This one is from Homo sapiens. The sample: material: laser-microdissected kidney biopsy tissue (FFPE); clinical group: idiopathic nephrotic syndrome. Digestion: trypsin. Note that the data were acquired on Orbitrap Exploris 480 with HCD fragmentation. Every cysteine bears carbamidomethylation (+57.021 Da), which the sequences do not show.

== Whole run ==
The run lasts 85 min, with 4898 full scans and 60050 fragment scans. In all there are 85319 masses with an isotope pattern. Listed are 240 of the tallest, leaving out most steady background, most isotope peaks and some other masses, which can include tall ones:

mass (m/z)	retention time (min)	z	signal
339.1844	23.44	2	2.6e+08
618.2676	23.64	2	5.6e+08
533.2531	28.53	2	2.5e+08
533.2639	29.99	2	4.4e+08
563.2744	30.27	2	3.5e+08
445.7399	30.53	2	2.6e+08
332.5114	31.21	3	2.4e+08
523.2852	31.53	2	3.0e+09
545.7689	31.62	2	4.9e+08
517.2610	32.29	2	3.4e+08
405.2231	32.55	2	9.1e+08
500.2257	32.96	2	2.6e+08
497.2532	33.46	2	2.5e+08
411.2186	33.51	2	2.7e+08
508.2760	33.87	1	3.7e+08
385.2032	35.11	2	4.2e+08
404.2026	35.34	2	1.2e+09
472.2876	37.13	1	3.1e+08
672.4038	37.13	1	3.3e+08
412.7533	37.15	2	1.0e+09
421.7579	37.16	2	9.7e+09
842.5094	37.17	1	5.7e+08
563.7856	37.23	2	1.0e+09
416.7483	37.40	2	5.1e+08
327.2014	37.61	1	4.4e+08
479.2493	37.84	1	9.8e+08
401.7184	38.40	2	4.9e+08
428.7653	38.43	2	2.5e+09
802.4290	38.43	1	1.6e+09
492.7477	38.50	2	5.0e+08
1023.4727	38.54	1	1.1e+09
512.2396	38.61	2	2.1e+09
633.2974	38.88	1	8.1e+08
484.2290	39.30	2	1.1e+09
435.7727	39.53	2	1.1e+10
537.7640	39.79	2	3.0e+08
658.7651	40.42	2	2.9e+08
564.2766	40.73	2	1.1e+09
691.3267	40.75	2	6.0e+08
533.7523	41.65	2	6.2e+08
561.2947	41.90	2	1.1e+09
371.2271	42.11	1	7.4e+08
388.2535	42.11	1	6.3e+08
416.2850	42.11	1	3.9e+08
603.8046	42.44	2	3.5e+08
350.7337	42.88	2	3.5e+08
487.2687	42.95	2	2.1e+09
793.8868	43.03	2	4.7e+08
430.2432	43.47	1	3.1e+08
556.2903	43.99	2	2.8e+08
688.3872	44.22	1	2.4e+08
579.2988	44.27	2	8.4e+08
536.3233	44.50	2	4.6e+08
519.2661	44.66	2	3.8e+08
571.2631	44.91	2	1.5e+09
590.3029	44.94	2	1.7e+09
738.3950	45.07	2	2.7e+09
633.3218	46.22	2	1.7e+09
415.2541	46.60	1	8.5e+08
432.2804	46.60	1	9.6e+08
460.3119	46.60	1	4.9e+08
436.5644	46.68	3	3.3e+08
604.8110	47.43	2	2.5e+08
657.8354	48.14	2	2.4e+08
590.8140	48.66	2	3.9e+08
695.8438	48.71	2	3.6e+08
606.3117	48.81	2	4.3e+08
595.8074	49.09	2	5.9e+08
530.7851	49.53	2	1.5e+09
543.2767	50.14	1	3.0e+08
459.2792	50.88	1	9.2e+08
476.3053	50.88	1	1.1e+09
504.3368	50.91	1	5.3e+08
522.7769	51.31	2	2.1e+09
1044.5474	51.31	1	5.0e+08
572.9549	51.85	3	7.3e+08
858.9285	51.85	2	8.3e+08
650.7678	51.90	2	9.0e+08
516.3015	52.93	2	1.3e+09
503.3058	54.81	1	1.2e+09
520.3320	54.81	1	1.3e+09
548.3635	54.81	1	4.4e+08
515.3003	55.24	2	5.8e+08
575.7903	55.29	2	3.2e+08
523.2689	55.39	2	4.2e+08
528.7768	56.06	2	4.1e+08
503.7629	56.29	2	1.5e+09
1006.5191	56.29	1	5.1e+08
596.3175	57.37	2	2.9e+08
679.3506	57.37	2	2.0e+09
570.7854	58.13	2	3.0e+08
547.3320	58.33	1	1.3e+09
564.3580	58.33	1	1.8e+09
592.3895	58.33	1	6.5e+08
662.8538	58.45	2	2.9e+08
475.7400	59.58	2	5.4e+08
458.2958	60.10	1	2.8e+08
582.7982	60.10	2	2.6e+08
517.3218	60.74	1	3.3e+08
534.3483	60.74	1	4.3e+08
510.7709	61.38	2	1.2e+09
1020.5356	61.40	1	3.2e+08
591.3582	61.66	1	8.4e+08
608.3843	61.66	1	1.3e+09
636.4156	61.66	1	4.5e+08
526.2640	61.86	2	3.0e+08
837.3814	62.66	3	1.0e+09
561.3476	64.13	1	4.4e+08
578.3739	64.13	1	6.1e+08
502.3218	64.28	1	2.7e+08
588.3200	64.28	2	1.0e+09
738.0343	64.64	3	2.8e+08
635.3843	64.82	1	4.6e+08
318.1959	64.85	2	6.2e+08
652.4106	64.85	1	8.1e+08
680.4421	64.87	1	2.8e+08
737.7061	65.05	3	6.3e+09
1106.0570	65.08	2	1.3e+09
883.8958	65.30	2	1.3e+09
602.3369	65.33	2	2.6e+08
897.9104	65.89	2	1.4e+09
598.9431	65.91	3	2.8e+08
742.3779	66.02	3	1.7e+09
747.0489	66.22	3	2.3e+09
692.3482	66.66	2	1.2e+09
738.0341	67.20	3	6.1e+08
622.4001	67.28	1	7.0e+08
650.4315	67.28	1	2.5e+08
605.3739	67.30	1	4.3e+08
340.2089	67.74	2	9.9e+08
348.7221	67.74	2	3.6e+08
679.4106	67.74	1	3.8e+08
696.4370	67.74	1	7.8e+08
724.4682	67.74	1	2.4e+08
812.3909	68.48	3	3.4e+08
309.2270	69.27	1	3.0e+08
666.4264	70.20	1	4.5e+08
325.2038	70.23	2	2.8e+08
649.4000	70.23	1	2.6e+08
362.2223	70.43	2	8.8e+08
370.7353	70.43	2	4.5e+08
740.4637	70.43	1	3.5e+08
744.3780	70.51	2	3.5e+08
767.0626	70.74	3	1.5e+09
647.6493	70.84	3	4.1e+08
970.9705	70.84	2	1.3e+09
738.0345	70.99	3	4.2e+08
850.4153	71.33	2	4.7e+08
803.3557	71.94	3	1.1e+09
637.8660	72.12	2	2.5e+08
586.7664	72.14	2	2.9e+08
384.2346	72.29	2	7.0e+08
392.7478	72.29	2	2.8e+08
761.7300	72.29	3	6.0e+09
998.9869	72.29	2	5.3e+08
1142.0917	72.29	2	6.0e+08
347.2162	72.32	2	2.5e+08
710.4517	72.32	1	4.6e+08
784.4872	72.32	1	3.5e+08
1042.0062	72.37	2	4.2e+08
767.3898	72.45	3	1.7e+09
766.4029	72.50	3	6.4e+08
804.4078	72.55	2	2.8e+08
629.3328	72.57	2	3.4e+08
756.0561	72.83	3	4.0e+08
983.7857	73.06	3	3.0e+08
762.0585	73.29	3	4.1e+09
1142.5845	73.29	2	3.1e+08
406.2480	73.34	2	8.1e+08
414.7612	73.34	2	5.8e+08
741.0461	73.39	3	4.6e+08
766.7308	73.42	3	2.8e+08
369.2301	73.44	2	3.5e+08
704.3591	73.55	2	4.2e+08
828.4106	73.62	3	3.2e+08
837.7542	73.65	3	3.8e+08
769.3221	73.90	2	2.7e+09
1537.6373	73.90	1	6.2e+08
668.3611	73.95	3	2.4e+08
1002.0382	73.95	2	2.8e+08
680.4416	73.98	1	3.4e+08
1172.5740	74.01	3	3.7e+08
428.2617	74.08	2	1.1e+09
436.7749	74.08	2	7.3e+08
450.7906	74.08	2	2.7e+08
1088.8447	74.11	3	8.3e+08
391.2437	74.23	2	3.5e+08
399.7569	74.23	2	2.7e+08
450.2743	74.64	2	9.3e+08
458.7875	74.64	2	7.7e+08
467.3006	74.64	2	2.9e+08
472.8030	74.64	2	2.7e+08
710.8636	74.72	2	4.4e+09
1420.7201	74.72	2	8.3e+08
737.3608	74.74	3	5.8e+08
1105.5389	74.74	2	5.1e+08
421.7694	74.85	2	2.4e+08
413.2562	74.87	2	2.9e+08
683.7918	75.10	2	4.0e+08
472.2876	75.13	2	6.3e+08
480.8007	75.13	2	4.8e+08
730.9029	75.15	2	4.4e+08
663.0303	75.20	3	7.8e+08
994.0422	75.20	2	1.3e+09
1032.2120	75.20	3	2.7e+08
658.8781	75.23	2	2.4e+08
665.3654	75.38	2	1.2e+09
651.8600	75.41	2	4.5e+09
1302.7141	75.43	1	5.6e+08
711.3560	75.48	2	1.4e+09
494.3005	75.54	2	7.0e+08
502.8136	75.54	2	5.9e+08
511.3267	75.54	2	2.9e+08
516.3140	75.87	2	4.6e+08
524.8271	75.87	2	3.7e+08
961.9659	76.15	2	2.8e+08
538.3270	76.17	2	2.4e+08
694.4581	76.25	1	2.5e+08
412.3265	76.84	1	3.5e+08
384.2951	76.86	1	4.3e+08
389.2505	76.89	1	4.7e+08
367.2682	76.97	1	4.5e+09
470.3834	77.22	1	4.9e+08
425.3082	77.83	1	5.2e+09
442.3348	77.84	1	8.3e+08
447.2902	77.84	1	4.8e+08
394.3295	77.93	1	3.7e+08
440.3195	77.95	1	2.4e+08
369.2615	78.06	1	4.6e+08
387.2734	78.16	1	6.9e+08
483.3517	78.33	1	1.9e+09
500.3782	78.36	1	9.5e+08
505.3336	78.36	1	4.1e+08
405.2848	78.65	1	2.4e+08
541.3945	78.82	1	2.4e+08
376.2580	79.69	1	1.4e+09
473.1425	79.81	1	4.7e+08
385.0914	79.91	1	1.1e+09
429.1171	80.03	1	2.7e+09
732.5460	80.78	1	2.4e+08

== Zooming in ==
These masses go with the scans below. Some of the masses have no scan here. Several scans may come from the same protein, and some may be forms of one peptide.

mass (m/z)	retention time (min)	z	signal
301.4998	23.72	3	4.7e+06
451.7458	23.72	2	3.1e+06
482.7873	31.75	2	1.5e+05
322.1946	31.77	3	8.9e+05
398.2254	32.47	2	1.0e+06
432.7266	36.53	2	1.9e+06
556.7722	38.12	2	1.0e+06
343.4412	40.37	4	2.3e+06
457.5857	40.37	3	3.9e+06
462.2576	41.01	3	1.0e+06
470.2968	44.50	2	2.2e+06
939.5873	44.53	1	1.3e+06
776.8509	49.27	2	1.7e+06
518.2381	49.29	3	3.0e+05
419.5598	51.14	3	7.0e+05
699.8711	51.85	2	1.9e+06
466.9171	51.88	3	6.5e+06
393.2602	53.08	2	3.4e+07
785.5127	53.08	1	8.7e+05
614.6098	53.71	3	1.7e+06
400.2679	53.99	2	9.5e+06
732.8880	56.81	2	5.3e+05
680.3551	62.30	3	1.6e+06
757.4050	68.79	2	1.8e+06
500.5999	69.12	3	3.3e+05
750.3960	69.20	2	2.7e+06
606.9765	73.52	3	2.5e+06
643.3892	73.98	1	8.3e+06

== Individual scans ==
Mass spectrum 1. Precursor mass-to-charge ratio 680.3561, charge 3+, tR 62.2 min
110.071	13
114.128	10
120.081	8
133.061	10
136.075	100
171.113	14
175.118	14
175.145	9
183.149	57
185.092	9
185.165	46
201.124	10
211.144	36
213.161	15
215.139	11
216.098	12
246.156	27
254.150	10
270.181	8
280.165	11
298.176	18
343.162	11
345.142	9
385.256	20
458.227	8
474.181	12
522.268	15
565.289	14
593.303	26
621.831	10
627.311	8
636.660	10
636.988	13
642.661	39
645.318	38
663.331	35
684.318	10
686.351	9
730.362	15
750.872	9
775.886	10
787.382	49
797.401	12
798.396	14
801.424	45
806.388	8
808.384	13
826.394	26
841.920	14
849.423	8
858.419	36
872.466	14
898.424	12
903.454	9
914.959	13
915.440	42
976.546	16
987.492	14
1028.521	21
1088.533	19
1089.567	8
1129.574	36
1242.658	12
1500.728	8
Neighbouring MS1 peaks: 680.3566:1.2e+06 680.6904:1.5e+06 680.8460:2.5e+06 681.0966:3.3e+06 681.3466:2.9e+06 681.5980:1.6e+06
What it could be:
  IPLSQEEITLQGHAFEAR - near certain, 99%
From: Methylcrotonoyl-CoA carboxylase subunit alpha, mitochondrial (MCCC1, Q96RQ3)
Assignments: y1 (175.12) | y2 (246.16) | y4 (522.27) | y5 (593.30) | y6 (730.36) | y7 (787.38) | y8 (915.44) | y8 2+ (458.23) | y9 (1028.52) | y10 (1129.57) | y10 2+ (565.29) | y11 (1242.66) | y11 2+ (621.83) | y12 2+ (686.35) | y13 (1500.73) | y13 2+ (750.87) | y15 2+ (858.42) | y16 2+ (914.96) | y17 3+ (642.66) | b2 (211.14) | b7 (797.40) | y14-NH3 2+ (806.39) | a2 (183.15) | internal LS (201.12) | internal IT (215.14) | internal SQ (216.10) | internal PLS-H2O (280.17) | internal PLS (298.18) | internal SQE (345.14) | internal SQEE (474.18) | internal PLSQEE (684.32) | H immonium (110.07) | F immonium (120.08)

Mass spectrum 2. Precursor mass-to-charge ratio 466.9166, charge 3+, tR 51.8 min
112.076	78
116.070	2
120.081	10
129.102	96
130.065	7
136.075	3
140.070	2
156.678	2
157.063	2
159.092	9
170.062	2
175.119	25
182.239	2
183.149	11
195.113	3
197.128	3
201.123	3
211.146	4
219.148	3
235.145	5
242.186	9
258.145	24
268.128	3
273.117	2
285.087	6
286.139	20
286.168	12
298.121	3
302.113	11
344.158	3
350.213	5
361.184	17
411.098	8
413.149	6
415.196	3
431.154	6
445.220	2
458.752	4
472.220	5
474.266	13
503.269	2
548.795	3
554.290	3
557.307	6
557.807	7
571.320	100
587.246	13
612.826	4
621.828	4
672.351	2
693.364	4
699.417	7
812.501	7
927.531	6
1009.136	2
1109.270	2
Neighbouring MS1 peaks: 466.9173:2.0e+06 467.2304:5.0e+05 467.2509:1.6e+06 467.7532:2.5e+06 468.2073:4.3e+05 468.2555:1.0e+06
What it could be:
  K(fo)EWDLKPIADR - likely, 65%
  (fo)-KEWDLKPIADR - long shot, 25%
The doubt is over which residue is modified.
From: Delta-1-pyrroline-5-carboxylate dehydrogenase, mitochondrial (ALDH4A1, P30038)
Assignments (first sequence): y1 (175.12) | y3 (361.18) | y4 (474.27) | y5 (571.32) | y5 2+ (286.17) | y6 (699.42) | y6 2+ (350.21) | y7 (812.50) | y8 (927.53) | y9 2+ (557.31) | y10 2+ (621.83) | b2 (286.14) | b3 (472.22) | b4 (587.25) | y2-NH3 (273.12) | y3-NH3 (344.16) | y5-NH3 (554.29) | y9-NH3 2+ (548.80) | b2-H2O (268.13) | a1 (129.10) | a2 (258.15) | internal PI-CO (183.15) | internal PI (211.15) | internal LK (242.19) | internal WD (302.11) | internal EWD-H2O (413.15) | internal WDL (415.20) | internal EWD (431.15) | W immonium (159.09) | y9 2+ isotope (557.81)

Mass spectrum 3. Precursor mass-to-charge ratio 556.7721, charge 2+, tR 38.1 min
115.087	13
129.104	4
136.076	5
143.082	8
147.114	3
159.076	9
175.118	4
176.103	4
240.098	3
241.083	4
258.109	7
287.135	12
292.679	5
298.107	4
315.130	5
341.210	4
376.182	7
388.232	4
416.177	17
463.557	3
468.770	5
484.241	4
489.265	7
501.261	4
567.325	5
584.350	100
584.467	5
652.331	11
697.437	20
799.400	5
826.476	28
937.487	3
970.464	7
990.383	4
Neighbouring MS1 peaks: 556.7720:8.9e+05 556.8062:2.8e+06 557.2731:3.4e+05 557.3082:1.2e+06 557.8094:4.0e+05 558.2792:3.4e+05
What it could be:
  AAGNFYINDK - near certain, 99%
From: Delta-1-pyrroline-5-carboxylate dehydrogenase, mitochondrial (ALDH4A1, P30038)
Assignments: y1 (147.11) | y3 (376.18) | y4 (489.27) | y5 (652.33) | y6 (799.40) | y8 (970.46) | b2 (143.08) | y1-H2O (129.10) | a2 (115.09) | Y immonium (136.08)

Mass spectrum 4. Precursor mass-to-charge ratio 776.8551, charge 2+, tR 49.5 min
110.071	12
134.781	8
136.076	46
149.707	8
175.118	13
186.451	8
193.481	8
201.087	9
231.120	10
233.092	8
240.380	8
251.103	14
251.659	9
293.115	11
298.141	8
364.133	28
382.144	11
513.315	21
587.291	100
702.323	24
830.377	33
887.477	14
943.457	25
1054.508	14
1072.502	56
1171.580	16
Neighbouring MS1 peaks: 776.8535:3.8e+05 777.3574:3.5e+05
What it could be:
  YSMVELQDPNSNR - near certain, 99%
From: Alpha-2-macroglobulin-like protein 1 (A2ML1, A8K2U0)
Assignments: y1 (175.12) | y5 (587.29) | y6 (702.32) | y7 (830.38) | y8 (943.46) | y9 (1072.50) | y10 (1171.58) | b2 (251.10) | b3 (382.14) | y9-H2O (1054.51) | b2-H2O (233.09) | b3-H2O (364.13) | Y immonium (136.08)

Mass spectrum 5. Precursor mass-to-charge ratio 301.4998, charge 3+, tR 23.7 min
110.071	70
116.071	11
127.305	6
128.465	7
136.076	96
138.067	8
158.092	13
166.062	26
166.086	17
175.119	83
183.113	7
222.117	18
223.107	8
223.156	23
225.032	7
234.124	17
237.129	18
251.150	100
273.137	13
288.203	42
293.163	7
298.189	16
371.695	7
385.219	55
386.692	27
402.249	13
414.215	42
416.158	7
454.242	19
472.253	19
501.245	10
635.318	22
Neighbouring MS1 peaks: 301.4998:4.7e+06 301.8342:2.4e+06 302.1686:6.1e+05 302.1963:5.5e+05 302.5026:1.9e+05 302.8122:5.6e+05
What it could be:
  LHYSNIR - near certain, 98%
From: Glutathione S-transferase A2 (GSTA2, P09210)
Assignments: y1 (175.12) | y2 (288.20) | y3 (402.25) | b2 (251.15) | b3 (414.22) | b4 (501.25) | y1-NH3 (158.09) | y3-NH3 (385.22) | y4-NH3 (472.25) | y5-NH3 (635.32) | y6-NH3 2+ (386.69) | a2 (223.16) | H immonium (110.07) | Y immonium (136.08)

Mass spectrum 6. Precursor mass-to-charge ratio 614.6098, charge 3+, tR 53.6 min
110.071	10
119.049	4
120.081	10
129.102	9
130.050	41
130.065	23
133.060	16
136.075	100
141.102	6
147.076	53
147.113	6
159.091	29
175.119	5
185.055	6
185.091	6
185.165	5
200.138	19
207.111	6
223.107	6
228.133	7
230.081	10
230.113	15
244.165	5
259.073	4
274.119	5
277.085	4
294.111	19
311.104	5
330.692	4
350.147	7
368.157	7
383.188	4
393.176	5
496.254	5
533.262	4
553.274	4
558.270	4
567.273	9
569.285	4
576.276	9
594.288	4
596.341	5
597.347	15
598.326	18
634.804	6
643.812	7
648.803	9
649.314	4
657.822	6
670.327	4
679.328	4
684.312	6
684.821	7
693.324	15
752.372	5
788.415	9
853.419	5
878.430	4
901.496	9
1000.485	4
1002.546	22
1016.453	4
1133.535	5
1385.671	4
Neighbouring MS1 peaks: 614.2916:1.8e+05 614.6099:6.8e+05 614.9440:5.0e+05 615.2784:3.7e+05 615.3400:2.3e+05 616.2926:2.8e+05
What it could be:
  ETHKPLGDWSYAYM(ox)Q - near certain, 99%
From: Delta-1-pyrroline-5-carboxylate dehydrogenase, mitochondrial (ALDH4A1, P30038)
Assignments: y1 (147.08) | y2 (294.11) | b3 (368.16) | b4 (496.25) | b8 (878.43) | b10 2+ (576.28) | b11 2+ (657.82) | b12 (1385.67) | b12 2+ (693.32) | y1-NH3 (130.05) | y2-CH4SO (230.11) | y2-NH3 (277.09) | y3-CH4SO (393.18) | b3-H2O (350.15) | b10-H2O (1133.54) | b10-H2O 2+ (567.27) | b11-H2O 2+ (648.80) | b12-H2O 2+ (684.31) | b12-NH3 2+ (684.82) | internal WS (274.12) | internal YM(ox) (311.10) | H immonium (110.07) | Y immonium (136.08) | W immonium (159.09)

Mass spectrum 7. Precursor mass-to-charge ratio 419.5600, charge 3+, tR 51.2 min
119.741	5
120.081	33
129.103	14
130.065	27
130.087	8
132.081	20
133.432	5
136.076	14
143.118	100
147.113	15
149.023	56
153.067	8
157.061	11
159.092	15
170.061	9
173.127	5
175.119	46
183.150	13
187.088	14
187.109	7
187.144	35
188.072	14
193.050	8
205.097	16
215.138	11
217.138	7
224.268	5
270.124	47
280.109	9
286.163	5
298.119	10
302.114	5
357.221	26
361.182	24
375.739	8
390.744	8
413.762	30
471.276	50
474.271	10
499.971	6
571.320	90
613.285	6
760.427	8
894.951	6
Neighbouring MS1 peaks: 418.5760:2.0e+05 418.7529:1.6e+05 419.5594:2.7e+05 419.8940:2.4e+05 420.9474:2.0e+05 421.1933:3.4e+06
What it could be:
  EWDLK(me)PIADR - very likely, 90%
From: Delta-1-pyrroline-5-carboxylate dehydrogenase, mitochondrial (ALDH4A1, P30038)
Assignments: y1 (175.12) | y3 (361.18) | y4 (474.27) | y5 (571.32) | y5 2+ (286.16) | y6 2+ (357.22) | y7 2+ (413.76) | y8 2+ (471.28) | b2-H2O (298.12) | W immonium (159.09)

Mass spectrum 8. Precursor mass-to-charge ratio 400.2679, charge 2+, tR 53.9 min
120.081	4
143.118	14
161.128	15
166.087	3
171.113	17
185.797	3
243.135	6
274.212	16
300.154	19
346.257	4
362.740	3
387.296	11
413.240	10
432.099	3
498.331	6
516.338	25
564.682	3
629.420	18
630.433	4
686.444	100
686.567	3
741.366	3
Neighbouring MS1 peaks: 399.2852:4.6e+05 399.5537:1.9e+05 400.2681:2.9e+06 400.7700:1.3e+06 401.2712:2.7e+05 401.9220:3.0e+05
What it could be: not identified

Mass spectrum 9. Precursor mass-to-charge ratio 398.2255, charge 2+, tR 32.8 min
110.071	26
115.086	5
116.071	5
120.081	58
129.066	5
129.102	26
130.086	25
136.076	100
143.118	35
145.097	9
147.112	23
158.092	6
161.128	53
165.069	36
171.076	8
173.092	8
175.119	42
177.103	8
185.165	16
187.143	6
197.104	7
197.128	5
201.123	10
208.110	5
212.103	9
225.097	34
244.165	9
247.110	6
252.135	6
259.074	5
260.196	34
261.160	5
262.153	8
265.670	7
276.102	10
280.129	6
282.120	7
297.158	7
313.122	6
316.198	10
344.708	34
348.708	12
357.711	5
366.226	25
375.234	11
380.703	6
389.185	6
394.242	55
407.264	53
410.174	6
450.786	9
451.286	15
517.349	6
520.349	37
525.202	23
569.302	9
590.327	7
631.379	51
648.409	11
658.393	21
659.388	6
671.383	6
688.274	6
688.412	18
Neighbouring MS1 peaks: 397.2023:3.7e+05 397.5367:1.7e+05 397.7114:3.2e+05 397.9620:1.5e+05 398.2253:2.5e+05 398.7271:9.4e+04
What it could be:
  GM(ox)AIFLK - very likely, 95%
From: Fatty acid synthase (FASN, P49327)
Assignments: y1 (147.11) | y2 (260.20) | y3 (407.26) | y4 (520.35) | b3 (276.10) | b4 (389.19) | y1-H2O (129.10) | y1-NH3 (130.09) | b3-CH4SO (212.10) | p-CH4SO 2+ (366.23) | F immonium (120.08)

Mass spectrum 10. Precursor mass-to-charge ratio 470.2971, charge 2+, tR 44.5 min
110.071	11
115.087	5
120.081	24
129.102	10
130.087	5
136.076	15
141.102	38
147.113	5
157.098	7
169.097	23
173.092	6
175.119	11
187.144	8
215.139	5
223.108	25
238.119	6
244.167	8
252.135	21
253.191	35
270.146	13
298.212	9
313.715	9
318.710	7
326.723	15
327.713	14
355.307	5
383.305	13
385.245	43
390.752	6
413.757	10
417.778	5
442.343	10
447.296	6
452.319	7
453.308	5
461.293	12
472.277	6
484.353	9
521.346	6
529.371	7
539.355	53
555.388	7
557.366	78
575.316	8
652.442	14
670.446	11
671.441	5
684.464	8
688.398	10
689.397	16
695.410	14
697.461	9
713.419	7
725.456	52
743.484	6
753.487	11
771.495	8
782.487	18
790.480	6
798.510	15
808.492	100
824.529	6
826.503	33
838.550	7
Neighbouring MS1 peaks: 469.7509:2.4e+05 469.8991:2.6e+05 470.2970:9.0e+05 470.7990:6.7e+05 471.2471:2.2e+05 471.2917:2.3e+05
What it could be:
  LTLGLPTPK - very likely, 90%
From: Jhy protein homolog (JHY, Q6NUN7)
Assignments: y1 (147.11) | y2 (244.17) | y7 (725.46) | y8 (826.50) | y8 2+ (413.76) | b2 (215.14) | b4 (385.25) | y1-H2O (129.10) | y1-NH3 (130.09) | y8-H2O (808.49) | a2 (187.14) | p-H2O 2+ (461.29)

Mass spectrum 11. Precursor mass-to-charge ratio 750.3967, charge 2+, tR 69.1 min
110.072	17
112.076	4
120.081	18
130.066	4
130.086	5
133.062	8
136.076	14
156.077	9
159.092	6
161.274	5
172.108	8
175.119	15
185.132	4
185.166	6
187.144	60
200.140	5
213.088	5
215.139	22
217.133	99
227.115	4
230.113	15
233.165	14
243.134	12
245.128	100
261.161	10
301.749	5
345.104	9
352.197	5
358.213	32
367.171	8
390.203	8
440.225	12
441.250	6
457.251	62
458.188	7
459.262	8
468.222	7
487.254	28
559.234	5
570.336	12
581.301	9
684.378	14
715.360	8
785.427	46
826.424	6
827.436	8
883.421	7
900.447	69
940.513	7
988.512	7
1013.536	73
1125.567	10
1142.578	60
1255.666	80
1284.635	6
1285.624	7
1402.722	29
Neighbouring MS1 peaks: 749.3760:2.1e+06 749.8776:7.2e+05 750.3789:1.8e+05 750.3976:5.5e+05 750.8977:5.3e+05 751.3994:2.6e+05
What it could be:
  PFLELDTNLPANR - near certain, 99%
From: D-dopachrome decarboxylase (DDT, P30046) (or a close relative)
Assignments: y1 (175.12) | y4 (457.25) | y5 (570.34) | y6 (684.38) | y7 (785.43) | y8 (900.45) | y9 (1013.54) | y10 (1142.58) | y11 (1255.67) | y12 (1402.72) | b2 (245.13) | b3 (358.21) | b4 (487.25) | b6 (715.36) | y4-NH3 (440.23) | y8-NH3 (883.42) | b2-H2O (227.12) | a2 (217.13) | a4 (459.26) | internal LE-CO (215.14) | internal FL-CO (233.17) | internal LE (243.13) | internal FL (261.16) | internal FLE (390.20) | F immonium (120.08)

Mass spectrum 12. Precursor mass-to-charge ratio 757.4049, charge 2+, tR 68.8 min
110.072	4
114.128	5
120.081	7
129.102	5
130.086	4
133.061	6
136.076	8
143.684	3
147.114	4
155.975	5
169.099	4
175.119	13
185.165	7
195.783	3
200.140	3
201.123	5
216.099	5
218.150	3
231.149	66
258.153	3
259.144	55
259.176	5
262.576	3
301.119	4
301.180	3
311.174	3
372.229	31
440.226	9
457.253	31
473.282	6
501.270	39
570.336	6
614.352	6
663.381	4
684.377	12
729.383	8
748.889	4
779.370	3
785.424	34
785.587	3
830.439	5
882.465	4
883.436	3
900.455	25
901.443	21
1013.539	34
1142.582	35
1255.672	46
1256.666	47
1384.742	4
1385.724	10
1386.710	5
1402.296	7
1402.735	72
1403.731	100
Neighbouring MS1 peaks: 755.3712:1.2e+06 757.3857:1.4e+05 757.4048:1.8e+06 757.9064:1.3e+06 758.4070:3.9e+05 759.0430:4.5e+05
What it could be: unidentified

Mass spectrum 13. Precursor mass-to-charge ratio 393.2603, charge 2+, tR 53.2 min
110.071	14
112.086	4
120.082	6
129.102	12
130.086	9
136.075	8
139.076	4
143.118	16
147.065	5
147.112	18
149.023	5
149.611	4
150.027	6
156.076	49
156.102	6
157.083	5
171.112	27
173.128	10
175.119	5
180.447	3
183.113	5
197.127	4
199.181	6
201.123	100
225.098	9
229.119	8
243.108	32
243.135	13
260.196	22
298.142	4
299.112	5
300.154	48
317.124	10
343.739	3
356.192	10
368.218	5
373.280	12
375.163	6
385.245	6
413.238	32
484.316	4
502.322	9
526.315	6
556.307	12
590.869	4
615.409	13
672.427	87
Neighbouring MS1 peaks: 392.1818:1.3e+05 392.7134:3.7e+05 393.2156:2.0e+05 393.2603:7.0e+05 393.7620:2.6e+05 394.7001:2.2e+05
What it could be:
  IGIEIIK - near certain, 99%
From: 60 kDa heat shock protein, mitochondrial (HSPD1, P10809)
Assignments: y1 (147.11) | y2 (260.20) | y3 (373.28) | y4 (502.32) | y5 (615.41) | y6 (672.43) | b2 (171.11) | b4 (413.24) | y1-H2O (129.10) | y1-NH3 (130.09) | y4-H2O (484.32) | a2 (143.12) | a4 (385.25) | internal GIE (300.15)

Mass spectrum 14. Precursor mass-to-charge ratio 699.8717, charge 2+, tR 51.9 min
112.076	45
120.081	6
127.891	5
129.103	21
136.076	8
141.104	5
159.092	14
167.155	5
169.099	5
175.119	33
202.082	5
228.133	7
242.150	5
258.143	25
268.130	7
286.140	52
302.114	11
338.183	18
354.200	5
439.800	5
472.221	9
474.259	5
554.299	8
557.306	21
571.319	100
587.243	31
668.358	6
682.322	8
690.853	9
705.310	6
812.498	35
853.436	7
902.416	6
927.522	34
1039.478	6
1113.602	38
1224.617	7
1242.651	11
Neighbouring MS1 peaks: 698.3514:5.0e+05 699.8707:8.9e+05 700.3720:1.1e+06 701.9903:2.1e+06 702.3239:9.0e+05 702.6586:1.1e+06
Relative to scan 7, this peptide measures about 142.07 Da heavier. Shared peaks include scan 7's y1, y4 and y5.
What it could be:
  K(fo)EWDLKPIADR - likely, 70%
  (fo)-KEWDLKPIADR - long shot, 20%
The doubt is over which residue is modified.
From: Delta-1-pyrroline-5-carboxylate dehydrogenase, mitochondrial (ALDH4A1, P30038)
Assignments (first sequence): y1 (175.12) | y4 (474.26) | y5 (571.32) | y7 (812.50) | y8 (927.52) | y9 (1113.60) | y9 2+ (557.31) | y10 (1242.65) | b2 (286.14) | b3 (472.22) | b4 (587.24) | b10 (1224.62) | y5-NH3 (554.30) | b2-H2O (268.13) | b5-H2O (682.32) | a1 (129.10) | a2 (258.14) | internal WD (302.11) | W immonium (159.09)

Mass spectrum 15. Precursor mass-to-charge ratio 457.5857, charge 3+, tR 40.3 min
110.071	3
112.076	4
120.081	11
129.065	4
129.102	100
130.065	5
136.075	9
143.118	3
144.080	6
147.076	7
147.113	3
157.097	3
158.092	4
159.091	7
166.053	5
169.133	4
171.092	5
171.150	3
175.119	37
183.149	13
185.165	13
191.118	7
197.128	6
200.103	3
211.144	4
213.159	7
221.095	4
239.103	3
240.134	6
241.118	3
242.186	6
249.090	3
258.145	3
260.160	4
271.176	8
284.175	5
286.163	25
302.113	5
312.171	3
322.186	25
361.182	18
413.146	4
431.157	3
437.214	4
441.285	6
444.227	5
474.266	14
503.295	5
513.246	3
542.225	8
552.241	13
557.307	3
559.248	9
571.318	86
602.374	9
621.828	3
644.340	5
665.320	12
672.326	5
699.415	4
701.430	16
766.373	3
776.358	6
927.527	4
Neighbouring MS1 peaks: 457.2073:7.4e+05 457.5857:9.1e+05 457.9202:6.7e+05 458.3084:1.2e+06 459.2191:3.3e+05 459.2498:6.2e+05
Relative to scan 7, the neutral mass is about 114.08 Da heavier. The peaks in common include that scan's y1, y3, y4, y5 and y5 2+.
What it could be:
  KEWDLKPIADR - near certain, 99%
From: Delta-1-pyrroline-5-carboxylate dehydrogenase, mitochondrial (ALDH4A1, P30038)
Assignments: y1 (175.12) | y3 (361.18) | y4 (474.27) | y5 (571.32) | y5 2+ (286.16) | y6 (699.42) | y8 (927.53) | y9 2+ (557.31) | y10 2+ (621.83) | b2 (258.15) | b3 (444.23) | b4 (559.25) | b5 (672.33) | y1-NH3 (158.09) | b2-H2O (240.13) | b2-NH3 (241.12) | b4-NH3 (542.23) | a5 (644.34) | internal EWD-H2O (413.15) | internal EWD (431.16) | W immonium (159.09)

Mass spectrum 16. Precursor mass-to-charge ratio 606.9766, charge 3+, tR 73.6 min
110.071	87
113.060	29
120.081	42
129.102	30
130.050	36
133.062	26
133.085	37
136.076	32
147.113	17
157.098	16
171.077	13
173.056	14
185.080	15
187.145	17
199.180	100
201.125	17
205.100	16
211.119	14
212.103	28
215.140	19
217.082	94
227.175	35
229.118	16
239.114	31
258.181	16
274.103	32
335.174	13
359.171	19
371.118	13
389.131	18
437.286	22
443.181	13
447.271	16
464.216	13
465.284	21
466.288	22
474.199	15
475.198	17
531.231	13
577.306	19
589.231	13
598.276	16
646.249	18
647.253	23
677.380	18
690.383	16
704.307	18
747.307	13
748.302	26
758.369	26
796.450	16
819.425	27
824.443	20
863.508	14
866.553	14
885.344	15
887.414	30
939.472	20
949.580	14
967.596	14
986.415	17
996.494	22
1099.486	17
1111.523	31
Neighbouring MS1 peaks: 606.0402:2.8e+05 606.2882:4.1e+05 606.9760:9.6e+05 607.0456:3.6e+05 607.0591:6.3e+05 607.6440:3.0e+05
What it could be: none found

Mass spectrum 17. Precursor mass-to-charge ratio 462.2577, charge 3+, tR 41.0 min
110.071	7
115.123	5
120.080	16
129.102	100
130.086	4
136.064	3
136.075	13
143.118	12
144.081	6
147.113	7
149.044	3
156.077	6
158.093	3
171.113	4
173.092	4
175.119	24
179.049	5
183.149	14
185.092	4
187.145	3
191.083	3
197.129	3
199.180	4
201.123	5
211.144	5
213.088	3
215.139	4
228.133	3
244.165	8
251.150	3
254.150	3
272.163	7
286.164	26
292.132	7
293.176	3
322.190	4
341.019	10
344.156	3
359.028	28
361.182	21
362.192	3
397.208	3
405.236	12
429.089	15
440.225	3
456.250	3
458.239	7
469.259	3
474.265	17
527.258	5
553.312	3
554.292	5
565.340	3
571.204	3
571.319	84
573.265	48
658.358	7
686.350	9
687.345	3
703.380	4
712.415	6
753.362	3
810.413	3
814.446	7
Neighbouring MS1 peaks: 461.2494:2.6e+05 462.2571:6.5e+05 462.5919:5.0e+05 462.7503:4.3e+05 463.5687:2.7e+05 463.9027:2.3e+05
Relative to scan 15, this peptide measures about 14.02 Da heavier. Recurring here: scan 15's y1, y3, y4, y5 and y5 2+. Moved by the same mass: scan 15's b2 to 272.16, b3 to 458.24, b4 to 573.27, b5 to 686.35.
What it could be:
  KE(me)WDLKPIADR - likely, 70%
  K(me)EWDLKPIADR - long shot, 20%
The doubt is over which residue is modified.
From: Delta-1-pyrroline-5-carboxylate dehydrogenase, mitochondrial (ALDH4A1, P30038)
Assignments (first sequence): y1 (175.12) | y3 (361.18) | y4 (474.27) | y5 (571.32) | y5 2+ (286.16) | b2 (272.16) | b3 (458.24) | b4 (573.27) | b5 (686.35) | b6 (814.45) | b7 2+ (456.25) | y1-NH3 (158.09) | y3-NH3 (344.16) | y5-H2O (553.31) | y5-NH3 (554.29) | b2-H2O (254.15) | b3-H2O (440.23) | a2 (244.17) | a5 (658.36) | internal PI-CO (183.15) | internal PI (211.14) | internal PIAD (397.21)

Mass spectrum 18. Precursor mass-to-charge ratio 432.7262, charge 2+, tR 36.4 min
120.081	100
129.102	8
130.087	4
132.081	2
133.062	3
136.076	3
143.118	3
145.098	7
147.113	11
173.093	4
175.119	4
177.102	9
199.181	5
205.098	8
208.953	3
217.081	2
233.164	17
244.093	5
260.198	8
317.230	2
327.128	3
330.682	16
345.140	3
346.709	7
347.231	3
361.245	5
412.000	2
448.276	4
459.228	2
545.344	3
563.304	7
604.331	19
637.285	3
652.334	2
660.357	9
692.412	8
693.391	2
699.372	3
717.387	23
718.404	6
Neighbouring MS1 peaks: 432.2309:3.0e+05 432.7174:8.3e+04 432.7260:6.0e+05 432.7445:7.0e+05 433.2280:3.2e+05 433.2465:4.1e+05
What it could be:
  FGPDTSLK - near certain, 99%
From: S-methylmethionine--homocysteine S-methyltransferase BHMT2 (BHMT2, Q9H2M3)
Assignments: y1 (147.11) | y2 (260.20) | y3 (347.23) | y4 (448.28) | y5 (563.30) | y6 (660.36) | y6 2+ (330.68) | y7 (717.39) | b2 (205.10) | y1-H2O (129.10) | y1-NH3 (130.09) | y7-H2O (699.37) | a2 (177.10) | internal DT (217.08) | F immonium (120.08)

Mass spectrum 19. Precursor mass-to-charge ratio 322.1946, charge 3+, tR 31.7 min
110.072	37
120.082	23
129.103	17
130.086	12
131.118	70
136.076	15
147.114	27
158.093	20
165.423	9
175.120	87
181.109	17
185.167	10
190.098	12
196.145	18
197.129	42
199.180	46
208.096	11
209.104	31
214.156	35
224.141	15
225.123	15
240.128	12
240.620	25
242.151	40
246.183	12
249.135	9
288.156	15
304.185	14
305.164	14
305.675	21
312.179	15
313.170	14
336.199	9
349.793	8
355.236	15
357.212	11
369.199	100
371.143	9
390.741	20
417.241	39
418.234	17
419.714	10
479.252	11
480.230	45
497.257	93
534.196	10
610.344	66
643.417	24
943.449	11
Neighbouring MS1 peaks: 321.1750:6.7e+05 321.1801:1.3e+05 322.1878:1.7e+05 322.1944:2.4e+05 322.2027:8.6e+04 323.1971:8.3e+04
What it could be:
  LQLLQGHR - near certain, 99%
From: Triokinase/FMN cyclase (TKFC, Q3LXA3)
Assignments: y1 (175.12) | y2 (312.18) | y3 (369.20) | y4 (497.26) | y4 2+ (249.14) | y5 (610.34) | y5 2+ (305.68) | b2 (242.15) | b3 (355.24) | y1-NH3 (158.09) | y4-H2O (479.25) | y4-NH3 (480.23) | y4-NH3 2+ (240.62) | b2-H2O (224.14) | b2-NH3 (225.12) | a2 (214.16) | H immonium (110.07)

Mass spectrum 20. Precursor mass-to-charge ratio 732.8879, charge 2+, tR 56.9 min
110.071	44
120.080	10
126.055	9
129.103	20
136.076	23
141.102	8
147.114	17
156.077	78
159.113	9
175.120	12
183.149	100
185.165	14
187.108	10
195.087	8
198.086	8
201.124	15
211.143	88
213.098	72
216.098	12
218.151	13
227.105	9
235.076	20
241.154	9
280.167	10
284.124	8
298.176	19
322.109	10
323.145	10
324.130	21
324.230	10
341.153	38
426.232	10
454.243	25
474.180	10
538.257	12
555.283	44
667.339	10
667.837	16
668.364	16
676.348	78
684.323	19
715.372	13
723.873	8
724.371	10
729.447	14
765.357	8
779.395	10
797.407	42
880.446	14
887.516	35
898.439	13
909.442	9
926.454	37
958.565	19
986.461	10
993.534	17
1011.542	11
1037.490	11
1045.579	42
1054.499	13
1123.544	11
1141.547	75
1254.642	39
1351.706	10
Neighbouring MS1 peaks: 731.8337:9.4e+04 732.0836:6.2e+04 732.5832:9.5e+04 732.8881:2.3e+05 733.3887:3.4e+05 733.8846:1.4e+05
Relative to scan 1, the neutral mass is about 574.29 Da lighter. Recurring here: that scan's b2 and b7. Moved by the same mass: scan 1's y6 to 156.08 (y1 here), y7 to 213.10 (y2 here), y8 to 341.15 (y3 here), y9 to 454.24 (y4 here), y10 to 555.28 (y5 here).
What it could be:
  IPLSQEEITLQGH - near certain, 99%
From: Methylcrotonoyl-CoA carboxylase subunit alpha, mitochondrial (MCCC1, Q96RQ3)
Assignments: y1 (156.08) | y2 (213.10) | y3 (341.15) | y4 (454.24) | y5 (555.28) | y8 (926.45) | y9 (1054.50) | y10 (1141.55) | y11 (1254.64) | y12 (1351.71) | y12 2+ (676.35) | b2 (211.14) | b3 (324.23) | b6 (668.36) | b7 (797.41) | b9 (1011.54) | y2-H2O (195.09) | y3-H2O (323.15) | y3-NH3 (324.13) | y5-NH3 (538.26) | y8-NH3 (909.44) | y9-NH3 (1037.49) | y10-H2O (1123.54) | y12-H2O 2+ (667.34) | y12-NH3 2+ (667.84) | b7-H2O (779.40) | b9-H2O (993.53) | a2 (183.15) | p-H2O 2+ (723.87) | p-NH3 2+ (724.37) | internal SQ-H2O (198.09) | internal LS (201.12) | internal SQ (216.10) | internal PLS-H2O (280.17) | internal PLS (298.18) | internal PLSQ (426.23) | internal SQEE (474.18) | internal PLSQEE (684.32) | H immonium (110.07)

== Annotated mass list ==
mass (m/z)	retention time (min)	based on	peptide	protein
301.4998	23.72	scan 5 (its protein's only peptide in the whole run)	LHYSNIR	GSTA2 (rests on one peptide)
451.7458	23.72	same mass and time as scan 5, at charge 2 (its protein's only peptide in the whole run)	LHYSNIR	GSTA2 (rests on one peptide)
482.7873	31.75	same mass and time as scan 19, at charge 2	LQLLQGHR	TKFC
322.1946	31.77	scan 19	LQLLQGHR	TKFC
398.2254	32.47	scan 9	GM(ox)AIFLK	FASN
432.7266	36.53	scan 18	FGPDTSLK	BHMT2
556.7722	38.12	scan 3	AAGNFYINDK	ALDH4A1
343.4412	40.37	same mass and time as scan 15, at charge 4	KEWDLKPIADR	ALDH4A1
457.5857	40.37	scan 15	KEWDLKPIADR	ALDH4A1
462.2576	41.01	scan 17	KE(me)WDLKPIADR (site uncertain)	ALDH4A1
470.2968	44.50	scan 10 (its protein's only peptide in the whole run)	LTLGLPTPK	JHY (rests on one peptide)
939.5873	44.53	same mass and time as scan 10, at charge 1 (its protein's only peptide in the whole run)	LTLGLPTPK	JHY (rests on one peptide)
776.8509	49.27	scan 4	YSMVELQDPNSNR	A2ML1
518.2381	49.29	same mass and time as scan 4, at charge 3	YSMVELQDPNSNR	A2ML1
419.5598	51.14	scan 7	EWDLK(me)PIADR	ALDH4A1
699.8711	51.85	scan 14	K(fo)EWDLKPIADR (site uncertain)	ALDH4A1
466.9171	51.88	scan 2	K(fo)EWDLKPIADR (site uncertain)	ALDH4A1
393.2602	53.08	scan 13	IGIEIIK	HSPD1
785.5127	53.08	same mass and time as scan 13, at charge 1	IGIEIIK	HSPD1
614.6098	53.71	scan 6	ETHKPLGDWSYAYM(ox)Q	ALDH4A1
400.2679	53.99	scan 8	unlabelled	-
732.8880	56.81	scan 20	IPLSQEEITLQGH	MCCC1
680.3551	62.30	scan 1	IPLSQEEITLQGHAFEAR	MCCC1
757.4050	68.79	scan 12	unlabelled	-
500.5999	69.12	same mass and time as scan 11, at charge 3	PFLELDTNLPANR	DDT (or a close relative)
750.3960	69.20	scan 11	PFLELDTNLPANR	DDT (or a close relative)
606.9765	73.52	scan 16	unlabelled	-
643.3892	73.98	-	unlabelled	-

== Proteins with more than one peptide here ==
- Scans 1 and 20: 2 peptides of Methylcrotonoyl-CoA carboxylase subunit alpha, mitochondrial (MCCC1, Q96RQ3). These scans cover residues 368-385 of its 725 residues.
- Scans 2, 3, 6, 7, 14, 15 and 17: 4 peptides of Delta-1-pyrroline-5-carboxylate dehydrogenase, mitochondrial (ALDH4A1, P30038). These scans cover residues 114-124, 500-509 and 549-563 of its 563 residues.